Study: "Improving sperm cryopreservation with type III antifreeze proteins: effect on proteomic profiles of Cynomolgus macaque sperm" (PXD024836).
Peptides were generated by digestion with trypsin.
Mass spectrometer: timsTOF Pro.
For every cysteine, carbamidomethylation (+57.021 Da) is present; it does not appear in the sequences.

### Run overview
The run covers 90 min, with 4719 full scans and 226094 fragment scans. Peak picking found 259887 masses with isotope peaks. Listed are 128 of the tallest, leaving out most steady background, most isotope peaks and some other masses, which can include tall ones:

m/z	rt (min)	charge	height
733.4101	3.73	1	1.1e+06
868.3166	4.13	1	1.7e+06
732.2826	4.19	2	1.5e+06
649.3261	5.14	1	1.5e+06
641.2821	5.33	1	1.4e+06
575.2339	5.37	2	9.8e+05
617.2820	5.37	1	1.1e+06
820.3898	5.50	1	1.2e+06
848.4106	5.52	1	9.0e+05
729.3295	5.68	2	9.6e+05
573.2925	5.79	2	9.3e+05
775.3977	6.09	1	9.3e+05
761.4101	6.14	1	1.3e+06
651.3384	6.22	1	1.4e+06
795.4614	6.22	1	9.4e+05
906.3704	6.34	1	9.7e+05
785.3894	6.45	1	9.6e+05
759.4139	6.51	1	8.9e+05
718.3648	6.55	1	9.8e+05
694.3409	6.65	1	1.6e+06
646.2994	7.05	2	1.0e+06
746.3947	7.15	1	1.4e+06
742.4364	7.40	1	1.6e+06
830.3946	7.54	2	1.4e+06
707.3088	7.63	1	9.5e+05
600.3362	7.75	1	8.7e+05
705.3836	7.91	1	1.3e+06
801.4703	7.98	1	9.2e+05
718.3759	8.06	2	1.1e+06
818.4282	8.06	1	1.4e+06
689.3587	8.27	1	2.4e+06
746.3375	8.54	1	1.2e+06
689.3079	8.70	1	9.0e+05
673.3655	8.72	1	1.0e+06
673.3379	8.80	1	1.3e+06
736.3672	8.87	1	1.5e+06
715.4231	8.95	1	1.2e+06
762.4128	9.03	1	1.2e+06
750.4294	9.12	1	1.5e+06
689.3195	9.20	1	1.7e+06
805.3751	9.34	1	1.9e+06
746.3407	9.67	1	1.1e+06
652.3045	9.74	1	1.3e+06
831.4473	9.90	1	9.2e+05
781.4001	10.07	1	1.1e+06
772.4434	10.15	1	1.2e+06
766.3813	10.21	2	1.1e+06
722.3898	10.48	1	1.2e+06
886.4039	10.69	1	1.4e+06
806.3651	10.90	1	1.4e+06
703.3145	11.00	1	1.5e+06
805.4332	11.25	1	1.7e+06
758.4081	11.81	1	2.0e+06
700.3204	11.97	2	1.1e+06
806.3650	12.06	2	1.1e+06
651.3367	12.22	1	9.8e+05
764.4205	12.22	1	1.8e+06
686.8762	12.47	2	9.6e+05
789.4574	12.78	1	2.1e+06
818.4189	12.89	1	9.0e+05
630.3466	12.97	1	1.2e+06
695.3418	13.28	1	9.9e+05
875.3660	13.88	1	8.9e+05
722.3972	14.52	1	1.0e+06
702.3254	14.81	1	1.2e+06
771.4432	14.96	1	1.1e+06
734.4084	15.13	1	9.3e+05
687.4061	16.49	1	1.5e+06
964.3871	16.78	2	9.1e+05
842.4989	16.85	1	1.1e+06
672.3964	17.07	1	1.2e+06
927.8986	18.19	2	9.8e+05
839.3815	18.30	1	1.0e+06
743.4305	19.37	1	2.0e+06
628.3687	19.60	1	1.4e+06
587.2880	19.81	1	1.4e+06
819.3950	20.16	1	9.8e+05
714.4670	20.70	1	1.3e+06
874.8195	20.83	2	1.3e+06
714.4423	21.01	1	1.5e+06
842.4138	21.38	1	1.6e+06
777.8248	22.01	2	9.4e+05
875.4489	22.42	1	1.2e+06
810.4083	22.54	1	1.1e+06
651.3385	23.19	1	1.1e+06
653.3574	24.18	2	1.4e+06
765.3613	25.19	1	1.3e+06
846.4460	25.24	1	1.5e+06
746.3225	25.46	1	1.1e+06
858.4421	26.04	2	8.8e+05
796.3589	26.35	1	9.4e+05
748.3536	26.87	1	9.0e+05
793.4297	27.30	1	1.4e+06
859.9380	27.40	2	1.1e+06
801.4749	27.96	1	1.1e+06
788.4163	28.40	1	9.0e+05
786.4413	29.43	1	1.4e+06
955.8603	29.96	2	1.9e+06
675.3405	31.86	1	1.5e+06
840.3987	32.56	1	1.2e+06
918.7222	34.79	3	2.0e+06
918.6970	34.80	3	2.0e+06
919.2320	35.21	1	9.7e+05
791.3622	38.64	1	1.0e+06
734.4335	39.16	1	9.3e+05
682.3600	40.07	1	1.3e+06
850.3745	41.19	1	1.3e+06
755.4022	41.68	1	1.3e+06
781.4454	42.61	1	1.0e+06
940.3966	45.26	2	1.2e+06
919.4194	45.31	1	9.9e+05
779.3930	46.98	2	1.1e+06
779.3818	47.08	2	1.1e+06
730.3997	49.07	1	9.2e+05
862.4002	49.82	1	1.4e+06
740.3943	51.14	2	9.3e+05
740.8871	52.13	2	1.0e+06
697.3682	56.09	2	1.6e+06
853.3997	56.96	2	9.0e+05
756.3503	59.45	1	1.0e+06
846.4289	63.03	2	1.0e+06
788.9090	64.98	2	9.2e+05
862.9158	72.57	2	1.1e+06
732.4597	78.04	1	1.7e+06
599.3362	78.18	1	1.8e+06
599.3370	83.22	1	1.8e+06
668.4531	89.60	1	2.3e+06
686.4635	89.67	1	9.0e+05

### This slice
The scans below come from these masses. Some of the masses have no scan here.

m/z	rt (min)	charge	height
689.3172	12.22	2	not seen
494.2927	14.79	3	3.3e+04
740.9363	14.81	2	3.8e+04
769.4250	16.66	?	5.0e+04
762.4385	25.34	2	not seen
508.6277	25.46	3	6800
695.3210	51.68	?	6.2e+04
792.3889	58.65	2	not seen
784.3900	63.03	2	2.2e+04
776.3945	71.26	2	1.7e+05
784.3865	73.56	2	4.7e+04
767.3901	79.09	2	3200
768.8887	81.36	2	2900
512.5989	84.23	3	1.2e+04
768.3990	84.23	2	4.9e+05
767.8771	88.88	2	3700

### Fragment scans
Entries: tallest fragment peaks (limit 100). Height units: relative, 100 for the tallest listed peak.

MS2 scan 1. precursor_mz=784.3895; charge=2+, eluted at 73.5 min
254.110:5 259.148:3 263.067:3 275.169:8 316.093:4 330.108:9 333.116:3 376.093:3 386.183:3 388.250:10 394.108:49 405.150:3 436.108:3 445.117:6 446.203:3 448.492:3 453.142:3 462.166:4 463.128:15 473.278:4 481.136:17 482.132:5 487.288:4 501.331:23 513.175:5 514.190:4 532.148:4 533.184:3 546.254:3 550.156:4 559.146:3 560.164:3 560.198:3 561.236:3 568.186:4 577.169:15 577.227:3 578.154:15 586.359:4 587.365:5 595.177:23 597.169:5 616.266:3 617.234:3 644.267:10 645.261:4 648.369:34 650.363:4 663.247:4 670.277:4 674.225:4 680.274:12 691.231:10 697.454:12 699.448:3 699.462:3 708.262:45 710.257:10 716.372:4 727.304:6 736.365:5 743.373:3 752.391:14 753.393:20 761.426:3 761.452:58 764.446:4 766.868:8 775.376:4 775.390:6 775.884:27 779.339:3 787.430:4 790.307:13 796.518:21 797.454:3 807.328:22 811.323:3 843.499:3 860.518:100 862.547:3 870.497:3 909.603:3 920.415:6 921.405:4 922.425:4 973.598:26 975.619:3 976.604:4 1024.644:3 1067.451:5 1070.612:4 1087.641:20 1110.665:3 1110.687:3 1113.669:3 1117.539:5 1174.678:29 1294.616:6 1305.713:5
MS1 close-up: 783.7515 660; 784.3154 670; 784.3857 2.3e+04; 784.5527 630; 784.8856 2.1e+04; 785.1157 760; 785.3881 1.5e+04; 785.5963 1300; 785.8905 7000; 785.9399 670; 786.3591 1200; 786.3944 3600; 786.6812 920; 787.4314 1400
Peptide candidates: {"M(+15.99)DMSNIVLM(+15.99)LIQK": "98%"}
Fragment assignments:
263.067	b2
275.169	y2
330.108	b3-CH4SO
376.093	b3-H2O
388.250	y3
394.108	b3
446.203	internal MSNI
453.142	a4
463.128	b4-H2O
481.136	b4
487.288	internal LM(+15.99)LI
501.331	y4
577.169	b5-H2O
578.154	b5-NH3
595.177	b5
644.267	b6-CH4SO
648.369	y5
691.231	b6-NH3
697.454	y6-CH4SO
708.262	b6
752.391	prec-CH4SO 2+
761.452	y6
775.390	prec-H2O 2+
775.884	prec-NH3 2+
779.339	a7
790.307	b7-NH3
796.518	y7-CH4SO
807.328	b7
843.499	y7-NH3
860.518	y7
909.603	y8-CH4SO
920.415	b8
973.598	y8
1067.451	b9
1070.612	y9-NH3
1087.641	y9
1174.678	y10
1305.713	y11

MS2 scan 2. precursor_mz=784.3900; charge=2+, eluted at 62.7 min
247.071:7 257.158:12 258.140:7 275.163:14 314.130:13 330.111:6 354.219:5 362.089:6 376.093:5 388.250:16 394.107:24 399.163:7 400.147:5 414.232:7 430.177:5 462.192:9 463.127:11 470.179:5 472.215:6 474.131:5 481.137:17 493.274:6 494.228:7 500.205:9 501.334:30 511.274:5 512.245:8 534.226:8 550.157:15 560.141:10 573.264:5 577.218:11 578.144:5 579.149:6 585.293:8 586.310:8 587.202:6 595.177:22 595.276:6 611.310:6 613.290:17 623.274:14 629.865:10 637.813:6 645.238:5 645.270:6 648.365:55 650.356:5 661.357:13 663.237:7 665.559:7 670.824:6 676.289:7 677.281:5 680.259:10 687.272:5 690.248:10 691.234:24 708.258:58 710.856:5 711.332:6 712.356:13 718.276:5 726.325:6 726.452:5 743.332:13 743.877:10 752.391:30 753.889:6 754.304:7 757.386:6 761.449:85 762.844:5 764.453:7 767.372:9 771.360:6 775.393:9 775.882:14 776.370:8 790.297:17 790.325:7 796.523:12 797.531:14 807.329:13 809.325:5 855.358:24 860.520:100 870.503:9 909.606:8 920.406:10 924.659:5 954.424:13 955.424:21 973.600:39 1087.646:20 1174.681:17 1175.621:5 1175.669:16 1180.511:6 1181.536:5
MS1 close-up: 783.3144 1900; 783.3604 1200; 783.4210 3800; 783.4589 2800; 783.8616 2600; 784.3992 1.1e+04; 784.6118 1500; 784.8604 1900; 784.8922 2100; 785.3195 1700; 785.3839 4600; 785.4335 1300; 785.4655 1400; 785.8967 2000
The same precursor as scan 1, but 11 min earlier. A modification may sit on another residue here, which would move the fragments between the two sites. Shared peaks include scan 1's y3, y4, y5, y6, y7, y8, y9 and y10.
Peptide candidates: {"MDM(+15.99)SNIVLM(+15.99)LIQK": "95%"}
Fragment assignments:
247.071	b2
257.158	y2-H2O
258.140	y2-NH3
275.163	y2
376.093	b3-H2O
388.250	y3
394.107	b3
414.232	internal SNIV
463.127	b4-H2O
481.137	b4
501.334	y4
578.144	b5-NH3
595.177	b5
648.365	y5
661.357	y11 2+
690.248	b6-H2O
691.234	b6-NH3
708.258	b6
743.332	b7-CH4SO
752.391	prec-CH4SO 2+
761.449	y6
775.393	prec-H2O 2+
775.882	prec-NH3 2+
790.297	b7-NH3
796.523	y7-CH4SO
807.329	b7
860.520	y7
909.606	y8-CH4SO
920.406	b8
973.600	y8
1087.646	y9
1174.681	y10
1180.511	b10

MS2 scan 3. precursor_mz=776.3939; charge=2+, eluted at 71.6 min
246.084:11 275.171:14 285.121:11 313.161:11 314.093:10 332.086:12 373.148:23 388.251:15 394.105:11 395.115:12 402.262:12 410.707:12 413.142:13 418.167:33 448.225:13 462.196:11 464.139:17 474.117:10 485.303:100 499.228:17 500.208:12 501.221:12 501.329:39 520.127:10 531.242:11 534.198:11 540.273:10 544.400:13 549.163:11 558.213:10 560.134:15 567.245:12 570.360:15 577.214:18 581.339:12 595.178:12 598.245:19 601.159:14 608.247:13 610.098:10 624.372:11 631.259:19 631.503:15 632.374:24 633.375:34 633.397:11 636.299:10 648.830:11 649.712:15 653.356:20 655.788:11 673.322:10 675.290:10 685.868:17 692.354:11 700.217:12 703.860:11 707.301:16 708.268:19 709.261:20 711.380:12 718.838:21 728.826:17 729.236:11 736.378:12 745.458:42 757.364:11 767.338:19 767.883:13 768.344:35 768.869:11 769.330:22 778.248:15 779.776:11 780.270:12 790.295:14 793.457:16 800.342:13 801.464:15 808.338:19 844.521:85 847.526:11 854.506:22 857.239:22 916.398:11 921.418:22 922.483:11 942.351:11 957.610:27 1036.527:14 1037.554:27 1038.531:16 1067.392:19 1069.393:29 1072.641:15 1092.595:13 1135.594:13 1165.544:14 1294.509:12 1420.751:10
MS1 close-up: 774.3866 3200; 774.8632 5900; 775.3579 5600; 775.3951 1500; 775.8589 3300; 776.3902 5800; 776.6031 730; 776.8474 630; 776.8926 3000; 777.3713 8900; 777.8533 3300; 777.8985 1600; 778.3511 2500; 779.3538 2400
Compared with scan 1, the neutral mass is about 15.99 Da lighter. The peaks in common include that scan's b3, b5, b6, y2, y3 and y4. Moved by the same mass: scan 1's y5 to 632.374, y6 to 745.458, y7 to 844.521, y8 to 957.610.
Peptide candidates: {"MDM(+15.99)SNIVLMLIQK": "85%", "M(+15.99)DMSNIVLMLIQK": "10%"}
Localization is not certain.
Fragment assignments (best match):
275.171	y2
388.251	y3
394.105	b3
501.329	y4
595.178	b5
632.374	y5
653.356	y11 2+
708.268	b6
745.458	y6
767.883	prec-NH3 2+
790.295	b7-NH3
844.521	y7
957.610	y8
1420.751	y12

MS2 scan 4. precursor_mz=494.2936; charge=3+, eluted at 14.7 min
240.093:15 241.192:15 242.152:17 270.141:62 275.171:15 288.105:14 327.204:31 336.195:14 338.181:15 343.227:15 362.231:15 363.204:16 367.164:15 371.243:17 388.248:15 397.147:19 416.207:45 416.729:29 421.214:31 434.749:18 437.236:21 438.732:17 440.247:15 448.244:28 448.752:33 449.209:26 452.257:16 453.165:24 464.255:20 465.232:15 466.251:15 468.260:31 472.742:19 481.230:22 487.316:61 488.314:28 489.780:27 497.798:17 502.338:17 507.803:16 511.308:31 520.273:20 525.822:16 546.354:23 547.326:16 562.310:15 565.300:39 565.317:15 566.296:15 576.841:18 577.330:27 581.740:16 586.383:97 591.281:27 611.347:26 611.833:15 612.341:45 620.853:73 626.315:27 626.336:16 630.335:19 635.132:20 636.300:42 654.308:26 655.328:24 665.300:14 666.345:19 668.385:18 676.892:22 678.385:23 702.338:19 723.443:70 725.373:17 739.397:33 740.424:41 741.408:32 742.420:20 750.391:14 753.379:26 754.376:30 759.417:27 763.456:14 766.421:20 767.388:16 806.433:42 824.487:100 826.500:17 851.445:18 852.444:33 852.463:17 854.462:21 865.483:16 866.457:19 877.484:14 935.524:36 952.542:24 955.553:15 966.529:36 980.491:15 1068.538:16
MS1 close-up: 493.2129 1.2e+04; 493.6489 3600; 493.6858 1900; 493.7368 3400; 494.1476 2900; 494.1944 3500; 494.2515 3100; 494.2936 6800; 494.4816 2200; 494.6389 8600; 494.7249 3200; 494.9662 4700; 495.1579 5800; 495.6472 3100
Peptide candidates: {"KLSSLQTHVVQLK": "99%"}
Fragment assignments:
338.181	internal THV
362.231	y6 2+
388.248	y3
416.207	internal SSLQ
448.244	b8 2+
464.255	internal HVVQ
468.260	y8-NH3 2+
487.316	y4
511.308	b5-H2O
547.326	b10 2+
576.841	y10 2+
586.383	y5
611.347	b11 2+
611.833	y11-NH3 2+
668.385	y12-NH3 2+
676.892	y12 2+
723.443	y6
740.424	b7-H2O
741.408	b7-NH3
824.487	y7
877.484	b8-H2O
935.524	y8-NH3
952.542	y8

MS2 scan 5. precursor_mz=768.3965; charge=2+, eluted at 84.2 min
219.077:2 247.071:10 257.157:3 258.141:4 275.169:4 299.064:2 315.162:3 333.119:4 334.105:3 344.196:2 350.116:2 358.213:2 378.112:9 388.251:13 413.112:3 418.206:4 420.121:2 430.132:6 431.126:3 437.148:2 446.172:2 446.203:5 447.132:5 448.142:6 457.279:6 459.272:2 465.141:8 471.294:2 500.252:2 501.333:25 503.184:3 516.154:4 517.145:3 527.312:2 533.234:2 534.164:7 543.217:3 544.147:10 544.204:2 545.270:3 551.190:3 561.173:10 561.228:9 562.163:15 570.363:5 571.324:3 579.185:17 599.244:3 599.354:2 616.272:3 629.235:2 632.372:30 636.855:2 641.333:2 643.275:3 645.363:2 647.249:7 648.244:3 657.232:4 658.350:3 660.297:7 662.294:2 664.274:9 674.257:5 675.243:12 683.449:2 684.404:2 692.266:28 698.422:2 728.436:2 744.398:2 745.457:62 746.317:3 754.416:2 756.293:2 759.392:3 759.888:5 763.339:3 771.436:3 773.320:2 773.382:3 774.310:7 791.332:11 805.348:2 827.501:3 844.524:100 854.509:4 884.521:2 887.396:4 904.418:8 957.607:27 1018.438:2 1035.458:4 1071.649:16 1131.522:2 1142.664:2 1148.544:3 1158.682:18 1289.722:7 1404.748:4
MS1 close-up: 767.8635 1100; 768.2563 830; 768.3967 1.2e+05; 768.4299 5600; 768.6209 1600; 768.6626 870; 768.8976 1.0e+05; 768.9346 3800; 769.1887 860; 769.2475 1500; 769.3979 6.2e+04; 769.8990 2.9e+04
Against scan 3, this peptide measures about 15.99 Da lighter. Shared peaks include scan 3's y2, y3, y4, y5, y6, y7 and y8. Shifted by that mass, divided by the ion's charge: that scan's b3 to 378.112, b5 to 579.185, b6 to 692.266, y11 2+ to 645.363, y12 to 1404.748.
Peptide candidates: {"MDMSNIVLMLIQK": "99%"}
Fragment assignments:
219.077	a2
247.071	b2
257.157	y2-H2O
258.141	y2-NH3
275.169	y2
315.162	internal SNI
333.119	internal MSN
334.105	internal DMS
344.196	internal VLM
350.116	a3
358.213	internal LML
378.112	b3
388.251	y3
437.148	a4
446.203	internal MSNI
447.132	b4-H2O
448.142	internal DMSN
457.279	internal IVLM
465.141	b4
471.294	internal LMLI
501.333	y4
551.190	a5
561.173	b5-H2O
562.163	b5-NH3
579.185	b5
632.372	y5
636.855	y11-NH3 2+
645.363	y11 2+
664.274	a6
674.257	b6-H2O
675.243	b6-NH3
692.266	b6
728.436	y6-NH3
745.457	y6
759.392	prec-H2O 2+
759.888	prec-NH3 2+
763.339	a7
773.320	b7-H2O
774.310	b7-NH3
791.332	b7
827.501	y7-NH3
844.524	y7
887.396	b8-NH3
904.418	b8
957.607	y8
1018.438	b9-NH3
1035.458	b9
1071.649	y9
1131.522	b10-NH3
1148.544	b10
1158.682	y10
1289.722	y11
1404.748	y12

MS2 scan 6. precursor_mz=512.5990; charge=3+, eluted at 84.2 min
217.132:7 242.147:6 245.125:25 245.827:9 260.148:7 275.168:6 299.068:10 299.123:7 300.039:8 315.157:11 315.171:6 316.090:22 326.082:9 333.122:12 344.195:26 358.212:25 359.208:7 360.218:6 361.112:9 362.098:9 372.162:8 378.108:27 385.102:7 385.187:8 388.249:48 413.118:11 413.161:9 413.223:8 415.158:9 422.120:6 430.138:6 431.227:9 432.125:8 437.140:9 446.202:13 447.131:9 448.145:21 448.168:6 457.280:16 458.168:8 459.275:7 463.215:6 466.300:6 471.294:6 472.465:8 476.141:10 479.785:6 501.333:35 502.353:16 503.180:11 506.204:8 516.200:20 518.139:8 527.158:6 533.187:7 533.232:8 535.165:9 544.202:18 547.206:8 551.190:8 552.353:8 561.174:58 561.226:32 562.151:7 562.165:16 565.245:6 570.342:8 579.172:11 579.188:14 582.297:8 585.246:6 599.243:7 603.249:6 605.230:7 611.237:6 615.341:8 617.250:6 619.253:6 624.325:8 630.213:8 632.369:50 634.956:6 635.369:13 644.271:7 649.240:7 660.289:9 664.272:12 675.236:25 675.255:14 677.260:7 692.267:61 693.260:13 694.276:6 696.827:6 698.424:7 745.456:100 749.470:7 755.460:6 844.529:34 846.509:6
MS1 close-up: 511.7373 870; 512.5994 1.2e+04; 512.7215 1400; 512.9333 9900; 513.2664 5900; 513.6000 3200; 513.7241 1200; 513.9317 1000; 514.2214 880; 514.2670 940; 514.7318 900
Same neutral mass as scan 5, in a different charge state and at about the same time. Recurring here: that scan's b5, b6, y2, y3, y4, y5, y6 and y7.
Peptide candidates: {"MDMSNIVLMLIQK": "99%"}
Fragment assignments:
275.168	y2
344.195	internal VLM
358.212	internal LML
378.108	b3
388.249	y3
446.202	internal MSNI
447.131	b4-H2O
448.145	internal DMSN
457.280	internal IVLM
471.294	internal LMLI
501.333	y4
551.190	a5
561.174	b5-H2O
562.165	b5-NH3
579.188	b5
615.341	y5-NH3
632.369	y5
664.272	a6
675.255	b6-NH3
692.267	b6
745.456	y6
844.529	y7

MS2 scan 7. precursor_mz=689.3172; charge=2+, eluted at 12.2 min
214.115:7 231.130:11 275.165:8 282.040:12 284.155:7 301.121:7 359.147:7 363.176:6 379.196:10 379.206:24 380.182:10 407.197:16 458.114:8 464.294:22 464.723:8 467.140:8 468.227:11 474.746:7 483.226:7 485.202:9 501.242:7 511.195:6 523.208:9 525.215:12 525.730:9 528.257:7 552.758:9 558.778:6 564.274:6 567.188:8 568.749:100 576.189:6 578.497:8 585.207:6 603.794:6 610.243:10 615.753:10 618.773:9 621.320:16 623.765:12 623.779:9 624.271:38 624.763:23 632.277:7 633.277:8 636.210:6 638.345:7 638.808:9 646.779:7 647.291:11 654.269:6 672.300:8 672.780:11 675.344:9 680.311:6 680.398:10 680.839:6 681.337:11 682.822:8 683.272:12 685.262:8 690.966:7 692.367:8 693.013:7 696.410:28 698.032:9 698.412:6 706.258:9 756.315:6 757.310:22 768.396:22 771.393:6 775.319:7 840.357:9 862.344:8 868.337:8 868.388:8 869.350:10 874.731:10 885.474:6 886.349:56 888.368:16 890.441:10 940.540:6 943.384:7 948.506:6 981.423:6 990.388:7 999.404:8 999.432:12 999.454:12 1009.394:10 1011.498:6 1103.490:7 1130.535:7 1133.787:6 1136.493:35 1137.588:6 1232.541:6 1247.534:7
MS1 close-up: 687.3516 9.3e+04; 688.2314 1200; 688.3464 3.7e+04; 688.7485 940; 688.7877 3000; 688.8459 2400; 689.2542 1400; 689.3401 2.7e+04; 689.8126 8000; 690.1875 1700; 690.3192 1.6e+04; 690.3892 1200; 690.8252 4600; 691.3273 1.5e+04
Peptide candidates: {"IQHLEFSCSEK": "99%"}
Fragment assignments:
379.206	b3
523.208	y4
568.749	y9 2+
610.243	y5
623.779	y10-H2O 2+
624.271	y10-NH3 2+
680.311	prec-H2O 2+
757.310	y6
768.396	b6
868.337	y7-H2O
886.349	y7
981.423	y8-H2O
999.432	y8
1136.493	y9

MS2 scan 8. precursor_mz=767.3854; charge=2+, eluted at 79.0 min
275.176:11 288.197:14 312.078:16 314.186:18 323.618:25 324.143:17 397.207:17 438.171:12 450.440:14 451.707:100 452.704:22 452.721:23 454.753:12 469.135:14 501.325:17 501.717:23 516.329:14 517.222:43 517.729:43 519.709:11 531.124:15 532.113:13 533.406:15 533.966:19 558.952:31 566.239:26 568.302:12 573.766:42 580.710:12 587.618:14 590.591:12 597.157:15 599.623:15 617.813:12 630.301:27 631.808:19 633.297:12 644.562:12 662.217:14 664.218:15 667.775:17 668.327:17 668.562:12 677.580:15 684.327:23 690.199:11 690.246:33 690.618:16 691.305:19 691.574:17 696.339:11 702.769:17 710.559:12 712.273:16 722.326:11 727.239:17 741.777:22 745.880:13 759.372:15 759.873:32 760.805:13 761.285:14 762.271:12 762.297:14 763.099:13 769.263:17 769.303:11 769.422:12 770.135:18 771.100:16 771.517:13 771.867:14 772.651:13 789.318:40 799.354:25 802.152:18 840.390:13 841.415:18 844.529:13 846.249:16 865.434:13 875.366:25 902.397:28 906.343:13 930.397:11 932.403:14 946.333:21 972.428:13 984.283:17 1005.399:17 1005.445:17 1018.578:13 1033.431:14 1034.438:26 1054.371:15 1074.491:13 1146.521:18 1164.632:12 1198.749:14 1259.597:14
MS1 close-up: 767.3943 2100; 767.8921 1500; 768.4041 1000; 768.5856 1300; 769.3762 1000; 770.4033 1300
Peptide candidates: no confident match

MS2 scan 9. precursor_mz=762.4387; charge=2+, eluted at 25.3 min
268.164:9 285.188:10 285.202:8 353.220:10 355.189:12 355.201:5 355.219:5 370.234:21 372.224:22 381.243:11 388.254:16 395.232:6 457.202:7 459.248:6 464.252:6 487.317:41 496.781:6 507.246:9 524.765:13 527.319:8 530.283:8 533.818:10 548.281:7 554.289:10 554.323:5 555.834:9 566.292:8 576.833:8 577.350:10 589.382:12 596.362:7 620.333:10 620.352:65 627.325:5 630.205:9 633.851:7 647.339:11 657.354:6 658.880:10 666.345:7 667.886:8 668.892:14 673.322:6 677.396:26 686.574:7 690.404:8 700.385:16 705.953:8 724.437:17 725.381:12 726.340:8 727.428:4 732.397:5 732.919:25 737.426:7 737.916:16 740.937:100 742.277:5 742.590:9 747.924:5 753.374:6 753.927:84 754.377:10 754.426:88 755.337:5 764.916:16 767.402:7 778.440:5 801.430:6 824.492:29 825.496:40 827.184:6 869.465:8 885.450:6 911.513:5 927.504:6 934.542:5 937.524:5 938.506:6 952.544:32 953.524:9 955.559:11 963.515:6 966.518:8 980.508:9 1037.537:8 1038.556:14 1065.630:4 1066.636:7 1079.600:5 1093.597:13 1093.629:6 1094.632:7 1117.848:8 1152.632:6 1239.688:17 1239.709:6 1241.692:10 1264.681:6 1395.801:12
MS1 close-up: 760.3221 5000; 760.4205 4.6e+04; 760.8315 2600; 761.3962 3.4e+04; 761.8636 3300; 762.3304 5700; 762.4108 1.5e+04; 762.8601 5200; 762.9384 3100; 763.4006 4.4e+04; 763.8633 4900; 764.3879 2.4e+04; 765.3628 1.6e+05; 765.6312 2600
Relative to scan 4, this peptide measures about 43.00 Da heavier. Recurring here: that scan's y3, y4, y7, y8 and y10 2+.
Peptide candidates: {"K(+43.01)LSSLQTHVVQLK": "90%"}
Fragment assignments:
268.164	b2-NH3
285.188	b2
355.201	b3-NH3
372.224	b3
388.254	y3
459.248	b4
487.317	y4
554.323	b5-H2O
576.833	y10 2+
620.352	y11 2+
667.886	y12-H2O 2+
700.385	b6
753.927	prec-NH3 2+
754.426	prec-NH3 2+ isotope
801.430	b7
824.492	y7
934.542	y8-H2O
938.506	b8
952.544	y8
1065.630	y9
1239.709	y11
1264.681	b11

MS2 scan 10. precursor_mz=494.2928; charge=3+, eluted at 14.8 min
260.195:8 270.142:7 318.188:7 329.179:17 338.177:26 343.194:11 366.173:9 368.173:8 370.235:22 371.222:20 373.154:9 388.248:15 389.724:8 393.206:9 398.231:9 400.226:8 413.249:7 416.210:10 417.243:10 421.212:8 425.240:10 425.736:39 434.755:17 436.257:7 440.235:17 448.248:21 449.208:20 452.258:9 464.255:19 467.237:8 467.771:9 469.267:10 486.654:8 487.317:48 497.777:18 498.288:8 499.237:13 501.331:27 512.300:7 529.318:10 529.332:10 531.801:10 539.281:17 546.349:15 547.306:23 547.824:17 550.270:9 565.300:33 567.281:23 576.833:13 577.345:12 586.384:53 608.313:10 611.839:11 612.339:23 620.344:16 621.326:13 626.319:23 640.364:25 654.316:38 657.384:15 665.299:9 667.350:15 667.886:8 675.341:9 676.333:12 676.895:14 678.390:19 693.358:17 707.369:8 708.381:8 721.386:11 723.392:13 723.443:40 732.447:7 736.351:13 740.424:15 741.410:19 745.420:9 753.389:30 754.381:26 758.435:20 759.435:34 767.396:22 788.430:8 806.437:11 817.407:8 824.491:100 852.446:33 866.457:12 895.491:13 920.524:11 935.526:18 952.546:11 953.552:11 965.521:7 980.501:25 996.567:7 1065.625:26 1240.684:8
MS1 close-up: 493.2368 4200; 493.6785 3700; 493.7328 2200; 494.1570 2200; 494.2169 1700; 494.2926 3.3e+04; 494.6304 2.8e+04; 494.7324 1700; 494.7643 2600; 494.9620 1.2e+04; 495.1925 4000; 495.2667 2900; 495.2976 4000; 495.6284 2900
The same precursor as scan 4 and at about the same time. The peaks in common include that scan's y3, y4, y5, y6, y7, y8, y10 2+ and y12 2+.
Peptide candidates: {"KLSSLQTHVVQLK": "99%"}
Fragment assignments:
260.195	y2
329.179	internal SLQ
338.177	internal THV
343.194	internal LQT
371.222	y3-NH3
388.248	y3
398.231	b4-H2O
416.210	internal SSLQ
448.248	b8 2+
464.255	internal HVVQ
467.771	y8-H2O 2+
487.317	y4
497.777	b9 2+
501.331	a5
512.300	b5-NH3
529.332	b5
547.306	b10 2+
576.833	y10 2+
586.384	y5
611.839	y11-NH3 2+
620.344	y11 2+
640.364	b6-NH3
657.384	b6
667.886	b12 2+
676.895	y12 2+
723.443	y6
740.424	b7-H2O
741.410	b7-NH3
758.435	b7
824.491	y7
895.491	b8
935.526	y8-NH3
952.546	y8
953.552	y8 isotope
1065.625	y9

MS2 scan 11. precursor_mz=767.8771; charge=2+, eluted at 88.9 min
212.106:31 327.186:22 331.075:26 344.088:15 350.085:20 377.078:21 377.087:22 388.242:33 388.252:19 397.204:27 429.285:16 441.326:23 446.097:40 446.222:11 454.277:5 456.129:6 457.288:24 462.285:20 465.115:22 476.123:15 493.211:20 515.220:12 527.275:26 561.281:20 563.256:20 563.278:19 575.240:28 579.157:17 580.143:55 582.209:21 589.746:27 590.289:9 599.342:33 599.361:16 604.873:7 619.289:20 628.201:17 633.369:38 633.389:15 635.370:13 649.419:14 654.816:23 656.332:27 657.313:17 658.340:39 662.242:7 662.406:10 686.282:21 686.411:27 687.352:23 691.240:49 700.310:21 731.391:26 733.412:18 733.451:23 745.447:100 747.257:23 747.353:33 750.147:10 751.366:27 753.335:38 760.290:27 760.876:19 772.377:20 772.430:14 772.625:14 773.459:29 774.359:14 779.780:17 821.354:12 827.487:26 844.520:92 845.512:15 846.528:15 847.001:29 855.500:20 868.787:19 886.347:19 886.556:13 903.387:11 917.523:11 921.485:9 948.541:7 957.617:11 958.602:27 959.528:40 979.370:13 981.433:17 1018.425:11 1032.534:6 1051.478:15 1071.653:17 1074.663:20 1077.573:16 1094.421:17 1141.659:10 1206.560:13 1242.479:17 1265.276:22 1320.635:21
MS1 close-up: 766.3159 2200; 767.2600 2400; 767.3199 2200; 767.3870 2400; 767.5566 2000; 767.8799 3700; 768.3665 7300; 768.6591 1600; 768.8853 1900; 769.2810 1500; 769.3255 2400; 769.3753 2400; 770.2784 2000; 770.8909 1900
Peptide candidates: unassigned

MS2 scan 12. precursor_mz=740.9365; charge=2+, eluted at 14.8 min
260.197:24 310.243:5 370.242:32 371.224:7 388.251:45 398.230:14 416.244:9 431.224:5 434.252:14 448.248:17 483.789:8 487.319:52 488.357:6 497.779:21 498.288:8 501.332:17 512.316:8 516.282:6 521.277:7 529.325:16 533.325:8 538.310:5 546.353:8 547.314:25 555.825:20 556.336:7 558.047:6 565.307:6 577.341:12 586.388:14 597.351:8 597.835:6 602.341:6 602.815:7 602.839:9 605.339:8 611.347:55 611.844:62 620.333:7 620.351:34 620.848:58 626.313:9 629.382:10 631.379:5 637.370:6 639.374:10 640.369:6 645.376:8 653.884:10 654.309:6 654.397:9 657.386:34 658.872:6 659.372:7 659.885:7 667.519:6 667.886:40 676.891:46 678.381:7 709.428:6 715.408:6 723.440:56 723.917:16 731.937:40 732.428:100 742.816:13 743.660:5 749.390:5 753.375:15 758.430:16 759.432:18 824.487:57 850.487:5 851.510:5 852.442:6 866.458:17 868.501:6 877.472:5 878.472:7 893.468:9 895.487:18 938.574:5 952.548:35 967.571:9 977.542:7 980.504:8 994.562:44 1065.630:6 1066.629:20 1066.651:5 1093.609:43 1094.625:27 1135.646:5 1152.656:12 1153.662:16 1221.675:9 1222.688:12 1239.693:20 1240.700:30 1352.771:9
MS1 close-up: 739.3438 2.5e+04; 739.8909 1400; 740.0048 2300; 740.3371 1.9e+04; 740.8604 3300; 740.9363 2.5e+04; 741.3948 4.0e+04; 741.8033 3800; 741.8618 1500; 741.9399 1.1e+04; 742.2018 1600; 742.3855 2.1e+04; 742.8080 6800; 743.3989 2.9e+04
Same neutral mass as scan 4, in a different charge state and at about the same time. The peaks in common include scan 4's b11 2+, y3, y4, y5, y6, y7, y8 and y12 2+.
Peptide candidates: {"KLSSLQTHVVQLK": "99%"}
Fragment assignments:
260.197	y2
370.242	y3-H2O
371.224	y3-NH3
388.251	y3
398.230	b4-H2O
416.244	b4
448.248	b8 2+
487.319	y4
497.779	b9 2+
501.332	a5
529.325	b5
533.325	y9 2+
538.310	b10-H2O 2+
547.314	b10 2+
586.388	y5
602.341	b11-H2O 2+
602.839	b11-NH3 2+
611.347	b11 2+
611.844	y11-NH3 2+
620.351	y11 2+
639.374	b6-H2O
640.369	b6-NH3
657.386	b6
658.872	b12-H2O 2+
659.372	b12-NH3 2+
667.886	b12 2+
676.891	y12 2+
723.440	y6
731.937	prec-H2O 2+
732.428	prec-NH3 2+
758.430	b7
824.487	y7
877.472	b8-H2O
878.472	b8-NH3
895.487	b8
952.548	y8
977.542	b9-NH3
994.562	b9
1065.630	y9
1093.609	b10
1135.646	y10-NH3
1152.656	y10
1153.662	y10 isotope
1221.675	b11
1222.688	y11-NH3
1239.693	y11
1240.700	y11 isotope
1352.771	y12

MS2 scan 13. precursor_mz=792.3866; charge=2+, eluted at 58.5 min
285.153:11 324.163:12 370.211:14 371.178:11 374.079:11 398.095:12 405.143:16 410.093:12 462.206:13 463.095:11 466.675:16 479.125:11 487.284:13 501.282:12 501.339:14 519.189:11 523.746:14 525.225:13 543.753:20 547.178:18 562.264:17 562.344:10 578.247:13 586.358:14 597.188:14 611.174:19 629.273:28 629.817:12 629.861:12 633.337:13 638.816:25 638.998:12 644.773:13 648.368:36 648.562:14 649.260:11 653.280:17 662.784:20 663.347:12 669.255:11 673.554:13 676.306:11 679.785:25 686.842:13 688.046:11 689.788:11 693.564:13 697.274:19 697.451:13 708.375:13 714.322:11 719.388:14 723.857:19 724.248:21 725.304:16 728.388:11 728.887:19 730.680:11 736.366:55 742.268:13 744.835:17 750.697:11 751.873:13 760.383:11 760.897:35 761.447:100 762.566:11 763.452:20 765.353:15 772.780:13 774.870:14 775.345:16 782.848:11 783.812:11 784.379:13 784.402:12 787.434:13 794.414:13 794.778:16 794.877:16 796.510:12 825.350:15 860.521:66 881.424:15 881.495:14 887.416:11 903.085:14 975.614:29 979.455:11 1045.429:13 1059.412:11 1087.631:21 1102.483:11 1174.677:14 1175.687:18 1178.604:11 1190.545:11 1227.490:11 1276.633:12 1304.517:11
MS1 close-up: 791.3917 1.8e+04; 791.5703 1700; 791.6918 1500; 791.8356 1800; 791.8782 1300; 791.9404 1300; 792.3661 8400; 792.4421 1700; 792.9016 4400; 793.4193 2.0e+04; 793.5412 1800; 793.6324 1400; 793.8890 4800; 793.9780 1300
Peptide candidates: {"MDM(+31.99)SNIVLM(+15.99)LIQK": "50%", "M(+31.99)DMSNIVLM(+15.99)LIQK": "40%"}
Localization is not certain.
Fragment assignments (best match):
479.125	b4-H2O
501.339	y4
611.174	b5
648.368	y5
697.451	y6-CH4SO
761.447	y6
860.521	y7
1174.677	y10
1175.687	y10 isotope

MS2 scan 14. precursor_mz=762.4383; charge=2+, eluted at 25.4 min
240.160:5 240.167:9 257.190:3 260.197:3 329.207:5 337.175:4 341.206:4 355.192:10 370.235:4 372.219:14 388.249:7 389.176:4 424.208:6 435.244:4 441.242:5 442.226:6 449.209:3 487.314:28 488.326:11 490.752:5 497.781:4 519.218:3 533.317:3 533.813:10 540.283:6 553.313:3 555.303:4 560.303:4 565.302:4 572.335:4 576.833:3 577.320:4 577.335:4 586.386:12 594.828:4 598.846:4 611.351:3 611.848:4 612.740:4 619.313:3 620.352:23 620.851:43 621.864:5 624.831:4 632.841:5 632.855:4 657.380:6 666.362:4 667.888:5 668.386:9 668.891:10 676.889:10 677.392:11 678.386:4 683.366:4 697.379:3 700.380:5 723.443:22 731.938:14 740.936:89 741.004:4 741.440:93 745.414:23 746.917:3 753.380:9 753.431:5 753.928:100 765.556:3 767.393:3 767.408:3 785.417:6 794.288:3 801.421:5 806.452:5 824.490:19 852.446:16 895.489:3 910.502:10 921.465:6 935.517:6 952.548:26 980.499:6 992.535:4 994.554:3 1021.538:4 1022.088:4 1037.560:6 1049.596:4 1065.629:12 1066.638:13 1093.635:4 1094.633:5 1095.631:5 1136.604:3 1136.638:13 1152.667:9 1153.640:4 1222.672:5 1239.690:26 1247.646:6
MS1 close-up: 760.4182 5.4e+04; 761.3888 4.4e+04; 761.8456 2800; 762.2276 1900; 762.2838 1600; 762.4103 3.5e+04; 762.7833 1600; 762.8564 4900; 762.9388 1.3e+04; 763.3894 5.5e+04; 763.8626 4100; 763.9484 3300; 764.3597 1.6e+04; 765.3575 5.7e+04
Same precursor as scan 9 and at about the same time. Shared peaks include that scan's y3, y4, y7, y8, y9, y10 2+, y11 and y11 2+.
Peptide candidates: {"K(+43.01)LSSLQTHVVQLK": "85%"}
Fragment assignments:
260.197	y2
355.192	b3-NH3
372.219	b3
388.249	y3
441.242	b4-H2O
442.226	b4-NH3
487.314	y4
533.317	y9 2+
555.303	b5-NH3
560.303	b10-NH3 2+
572.335	b5
576.833	y10 2+
577.335	y10 2+ isotope
586.386	y5
611.351	y11-H2O 2+
611.848	y11-H2O 2+ isotope
620.352	y11 2+
632.855	b11 2+
667.888	y12-H2O 2+
668.386	y12-NH3 2+
668.891	y12-NH3 2+ isotope
676.889	y12 2+
677.392	y12 2+ isotope
683.366	b6-NH3
723.443	y6
753.431	prec-H2O 2+
753.928	prec-NH3 2+
824.490	y7
921.465	b8-NH3
935.517	y8-NH3
952.548	y8
1037.560	b9
1065.629	y9
1066.638	y9 isotope
1136.638	b10
1152.667	y10
1222.672	y11-NH3
1239.690	y11
1247.646	b11-NH3

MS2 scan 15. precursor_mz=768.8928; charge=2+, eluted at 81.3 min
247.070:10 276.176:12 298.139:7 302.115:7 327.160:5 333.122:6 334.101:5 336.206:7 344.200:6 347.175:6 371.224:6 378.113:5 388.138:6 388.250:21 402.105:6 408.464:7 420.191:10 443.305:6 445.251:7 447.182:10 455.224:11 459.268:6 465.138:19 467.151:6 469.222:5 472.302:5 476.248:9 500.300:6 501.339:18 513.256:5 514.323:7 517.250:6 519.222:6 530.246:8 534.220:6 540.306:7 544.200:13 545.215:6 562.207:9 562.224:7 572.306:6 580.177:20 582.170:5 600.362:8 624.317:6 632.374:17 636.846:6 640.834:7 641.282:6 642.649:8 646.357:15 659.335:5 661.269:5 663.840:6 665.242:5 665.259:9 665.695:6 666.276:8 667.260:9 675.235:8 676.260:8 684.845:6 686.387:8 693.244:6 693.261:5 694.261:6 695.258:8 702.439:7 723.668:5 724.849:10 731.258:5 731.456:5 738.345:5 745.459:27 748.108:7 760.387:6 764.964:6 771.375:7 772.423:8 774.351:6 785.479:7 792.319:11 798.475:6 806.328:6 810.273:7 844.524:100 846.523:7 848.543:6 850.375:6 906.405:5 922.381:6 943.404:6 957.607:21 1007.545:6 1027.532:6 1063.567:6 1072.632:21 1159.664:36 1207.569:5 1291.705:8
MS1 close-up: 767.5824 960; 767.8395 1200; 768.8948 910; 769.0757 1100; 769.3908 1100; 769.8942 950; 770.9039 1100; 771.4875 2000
Relative to scan 5, the neutral mass is about 0.99 Da heavier. The peaks in common include that scan's b3, b4, y3, y4, y5, y6, y7 and y8. Shifted by that mass: that scan's b5 to 580.177, b6 to 693.261, b7 to 792.319, y9 to 1072.632, y10 to 1159.664.
Peptide candidates: {"MDMSN(+0.98)IVLMLIQK": "99%"}
Fragment assignments:
247.070	b2
334.101	internal DMS
371.224	y3-NH3
378.113	b3
388.250	y3
465.138	b4
501.339	y4
580.177	b5
632.374	y5
636.846	y11-H2O 2+
665.259	a6
675.235	b6-H2O
693.261	b6
745.459	y6
760.387	prec-NH3 2+
792.319	b7
844.524	y7
957.607	y8
1072.632	y9
1159.664	y10

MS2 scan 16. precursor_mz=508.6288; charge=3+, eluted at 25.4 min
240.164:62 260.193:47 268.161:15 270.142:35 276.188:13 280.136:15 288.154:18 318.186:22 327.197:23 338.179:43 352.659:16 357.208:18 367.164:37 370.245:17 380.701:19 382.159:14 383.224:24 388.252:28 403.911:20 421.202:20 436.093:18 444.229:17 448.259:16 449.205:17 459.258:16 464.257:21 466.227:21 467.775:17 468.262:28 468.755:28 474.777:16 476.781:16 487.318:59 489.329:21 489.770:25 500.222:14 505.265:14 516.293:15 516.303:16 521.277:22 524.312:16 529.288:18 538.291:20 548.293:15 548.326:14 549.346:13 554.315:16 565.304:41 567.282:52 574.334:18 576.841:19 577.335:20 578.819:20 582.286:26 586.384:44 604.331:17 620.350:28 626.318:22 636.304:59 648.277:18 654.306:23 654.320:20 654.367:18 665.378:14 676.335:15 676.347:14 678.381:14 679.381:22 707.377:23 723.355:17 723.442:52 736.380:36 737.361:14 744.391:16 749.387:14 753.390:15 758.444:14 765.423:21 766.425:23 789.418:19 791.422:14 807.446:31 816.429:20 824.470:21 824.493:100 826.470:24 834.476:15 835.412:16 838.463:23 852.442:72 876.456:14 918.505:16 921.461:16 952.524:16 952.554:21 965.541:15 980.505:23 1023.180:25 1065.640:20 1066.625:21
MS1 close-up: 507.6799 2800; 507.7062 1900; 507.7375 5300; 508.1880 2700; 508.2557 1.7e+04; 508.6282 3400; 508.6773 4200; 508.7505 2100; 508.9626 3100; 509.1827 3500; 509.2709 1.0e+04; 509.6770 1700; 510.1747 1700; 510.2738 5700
The same neutral mass as scan 9, in a different charge state and at about the same time. Shared peaks include that scan's b4, y3, y4, y7, y8, y9, y10 2+ and y11 2+.
Peptide candidates: {"K(+43.01)LSSLQTHVVQLK": "90%"}
Fragment assignments:
260.193	y2
268.161	b2-NH3
270.142	internal LSS-H2O
288.154	internal LSS
327.197	internal VVQ
338.179	internal THV
370.245	y3-H2O
388.252	y3
459.258	b4
464.257	internal HVVQ
467.775	y8-H2O 2+
468.262	y8-NH3 2+
476.781	y8 2+
487.318	y4
524.312	y9-H2O 2+
554.315	b5-H2O
576.841	y10 2+
586.384	y5
620.350	y11 2+
723.442	y6
824.493	y7
921.461	b8-NH3
952.554	y8
1065.640	y9

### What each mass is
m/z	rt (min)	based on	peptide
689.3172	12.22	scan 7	IQHLEFSCSEK
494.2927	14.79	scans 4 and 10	KLSSLQTHVVQLK
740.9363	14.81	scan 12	KLSSLQTHVVQLK
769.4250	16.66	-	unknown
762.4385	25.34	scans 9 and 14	K(+43.01)LSSLQTHVVQLK
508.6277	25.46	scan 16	K(+43.01)LSSLQTHVVQLK
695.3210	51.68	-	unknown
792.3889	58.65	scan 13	MDM(+31.99)SNIVLM(+15.99)LIQK (site uncertain)
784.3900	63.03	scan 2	MDM(+15.99)SNIVLM(+15.99)LIQK
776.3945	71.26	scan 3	MDM(+15.99)SNIVLMLIQK (site uncertain)
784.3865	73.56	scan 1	M(+15.99)DMSNIVLM(+15.99)LIQK
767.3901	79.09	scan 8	unknown
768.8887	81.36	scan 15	MDMSN(+0.98)IVLMLIQK
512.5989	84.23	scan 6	MDMSNIVLMLIQK
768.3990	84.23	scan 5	MDMSNIVLMLIQK
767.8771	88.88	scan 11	unknown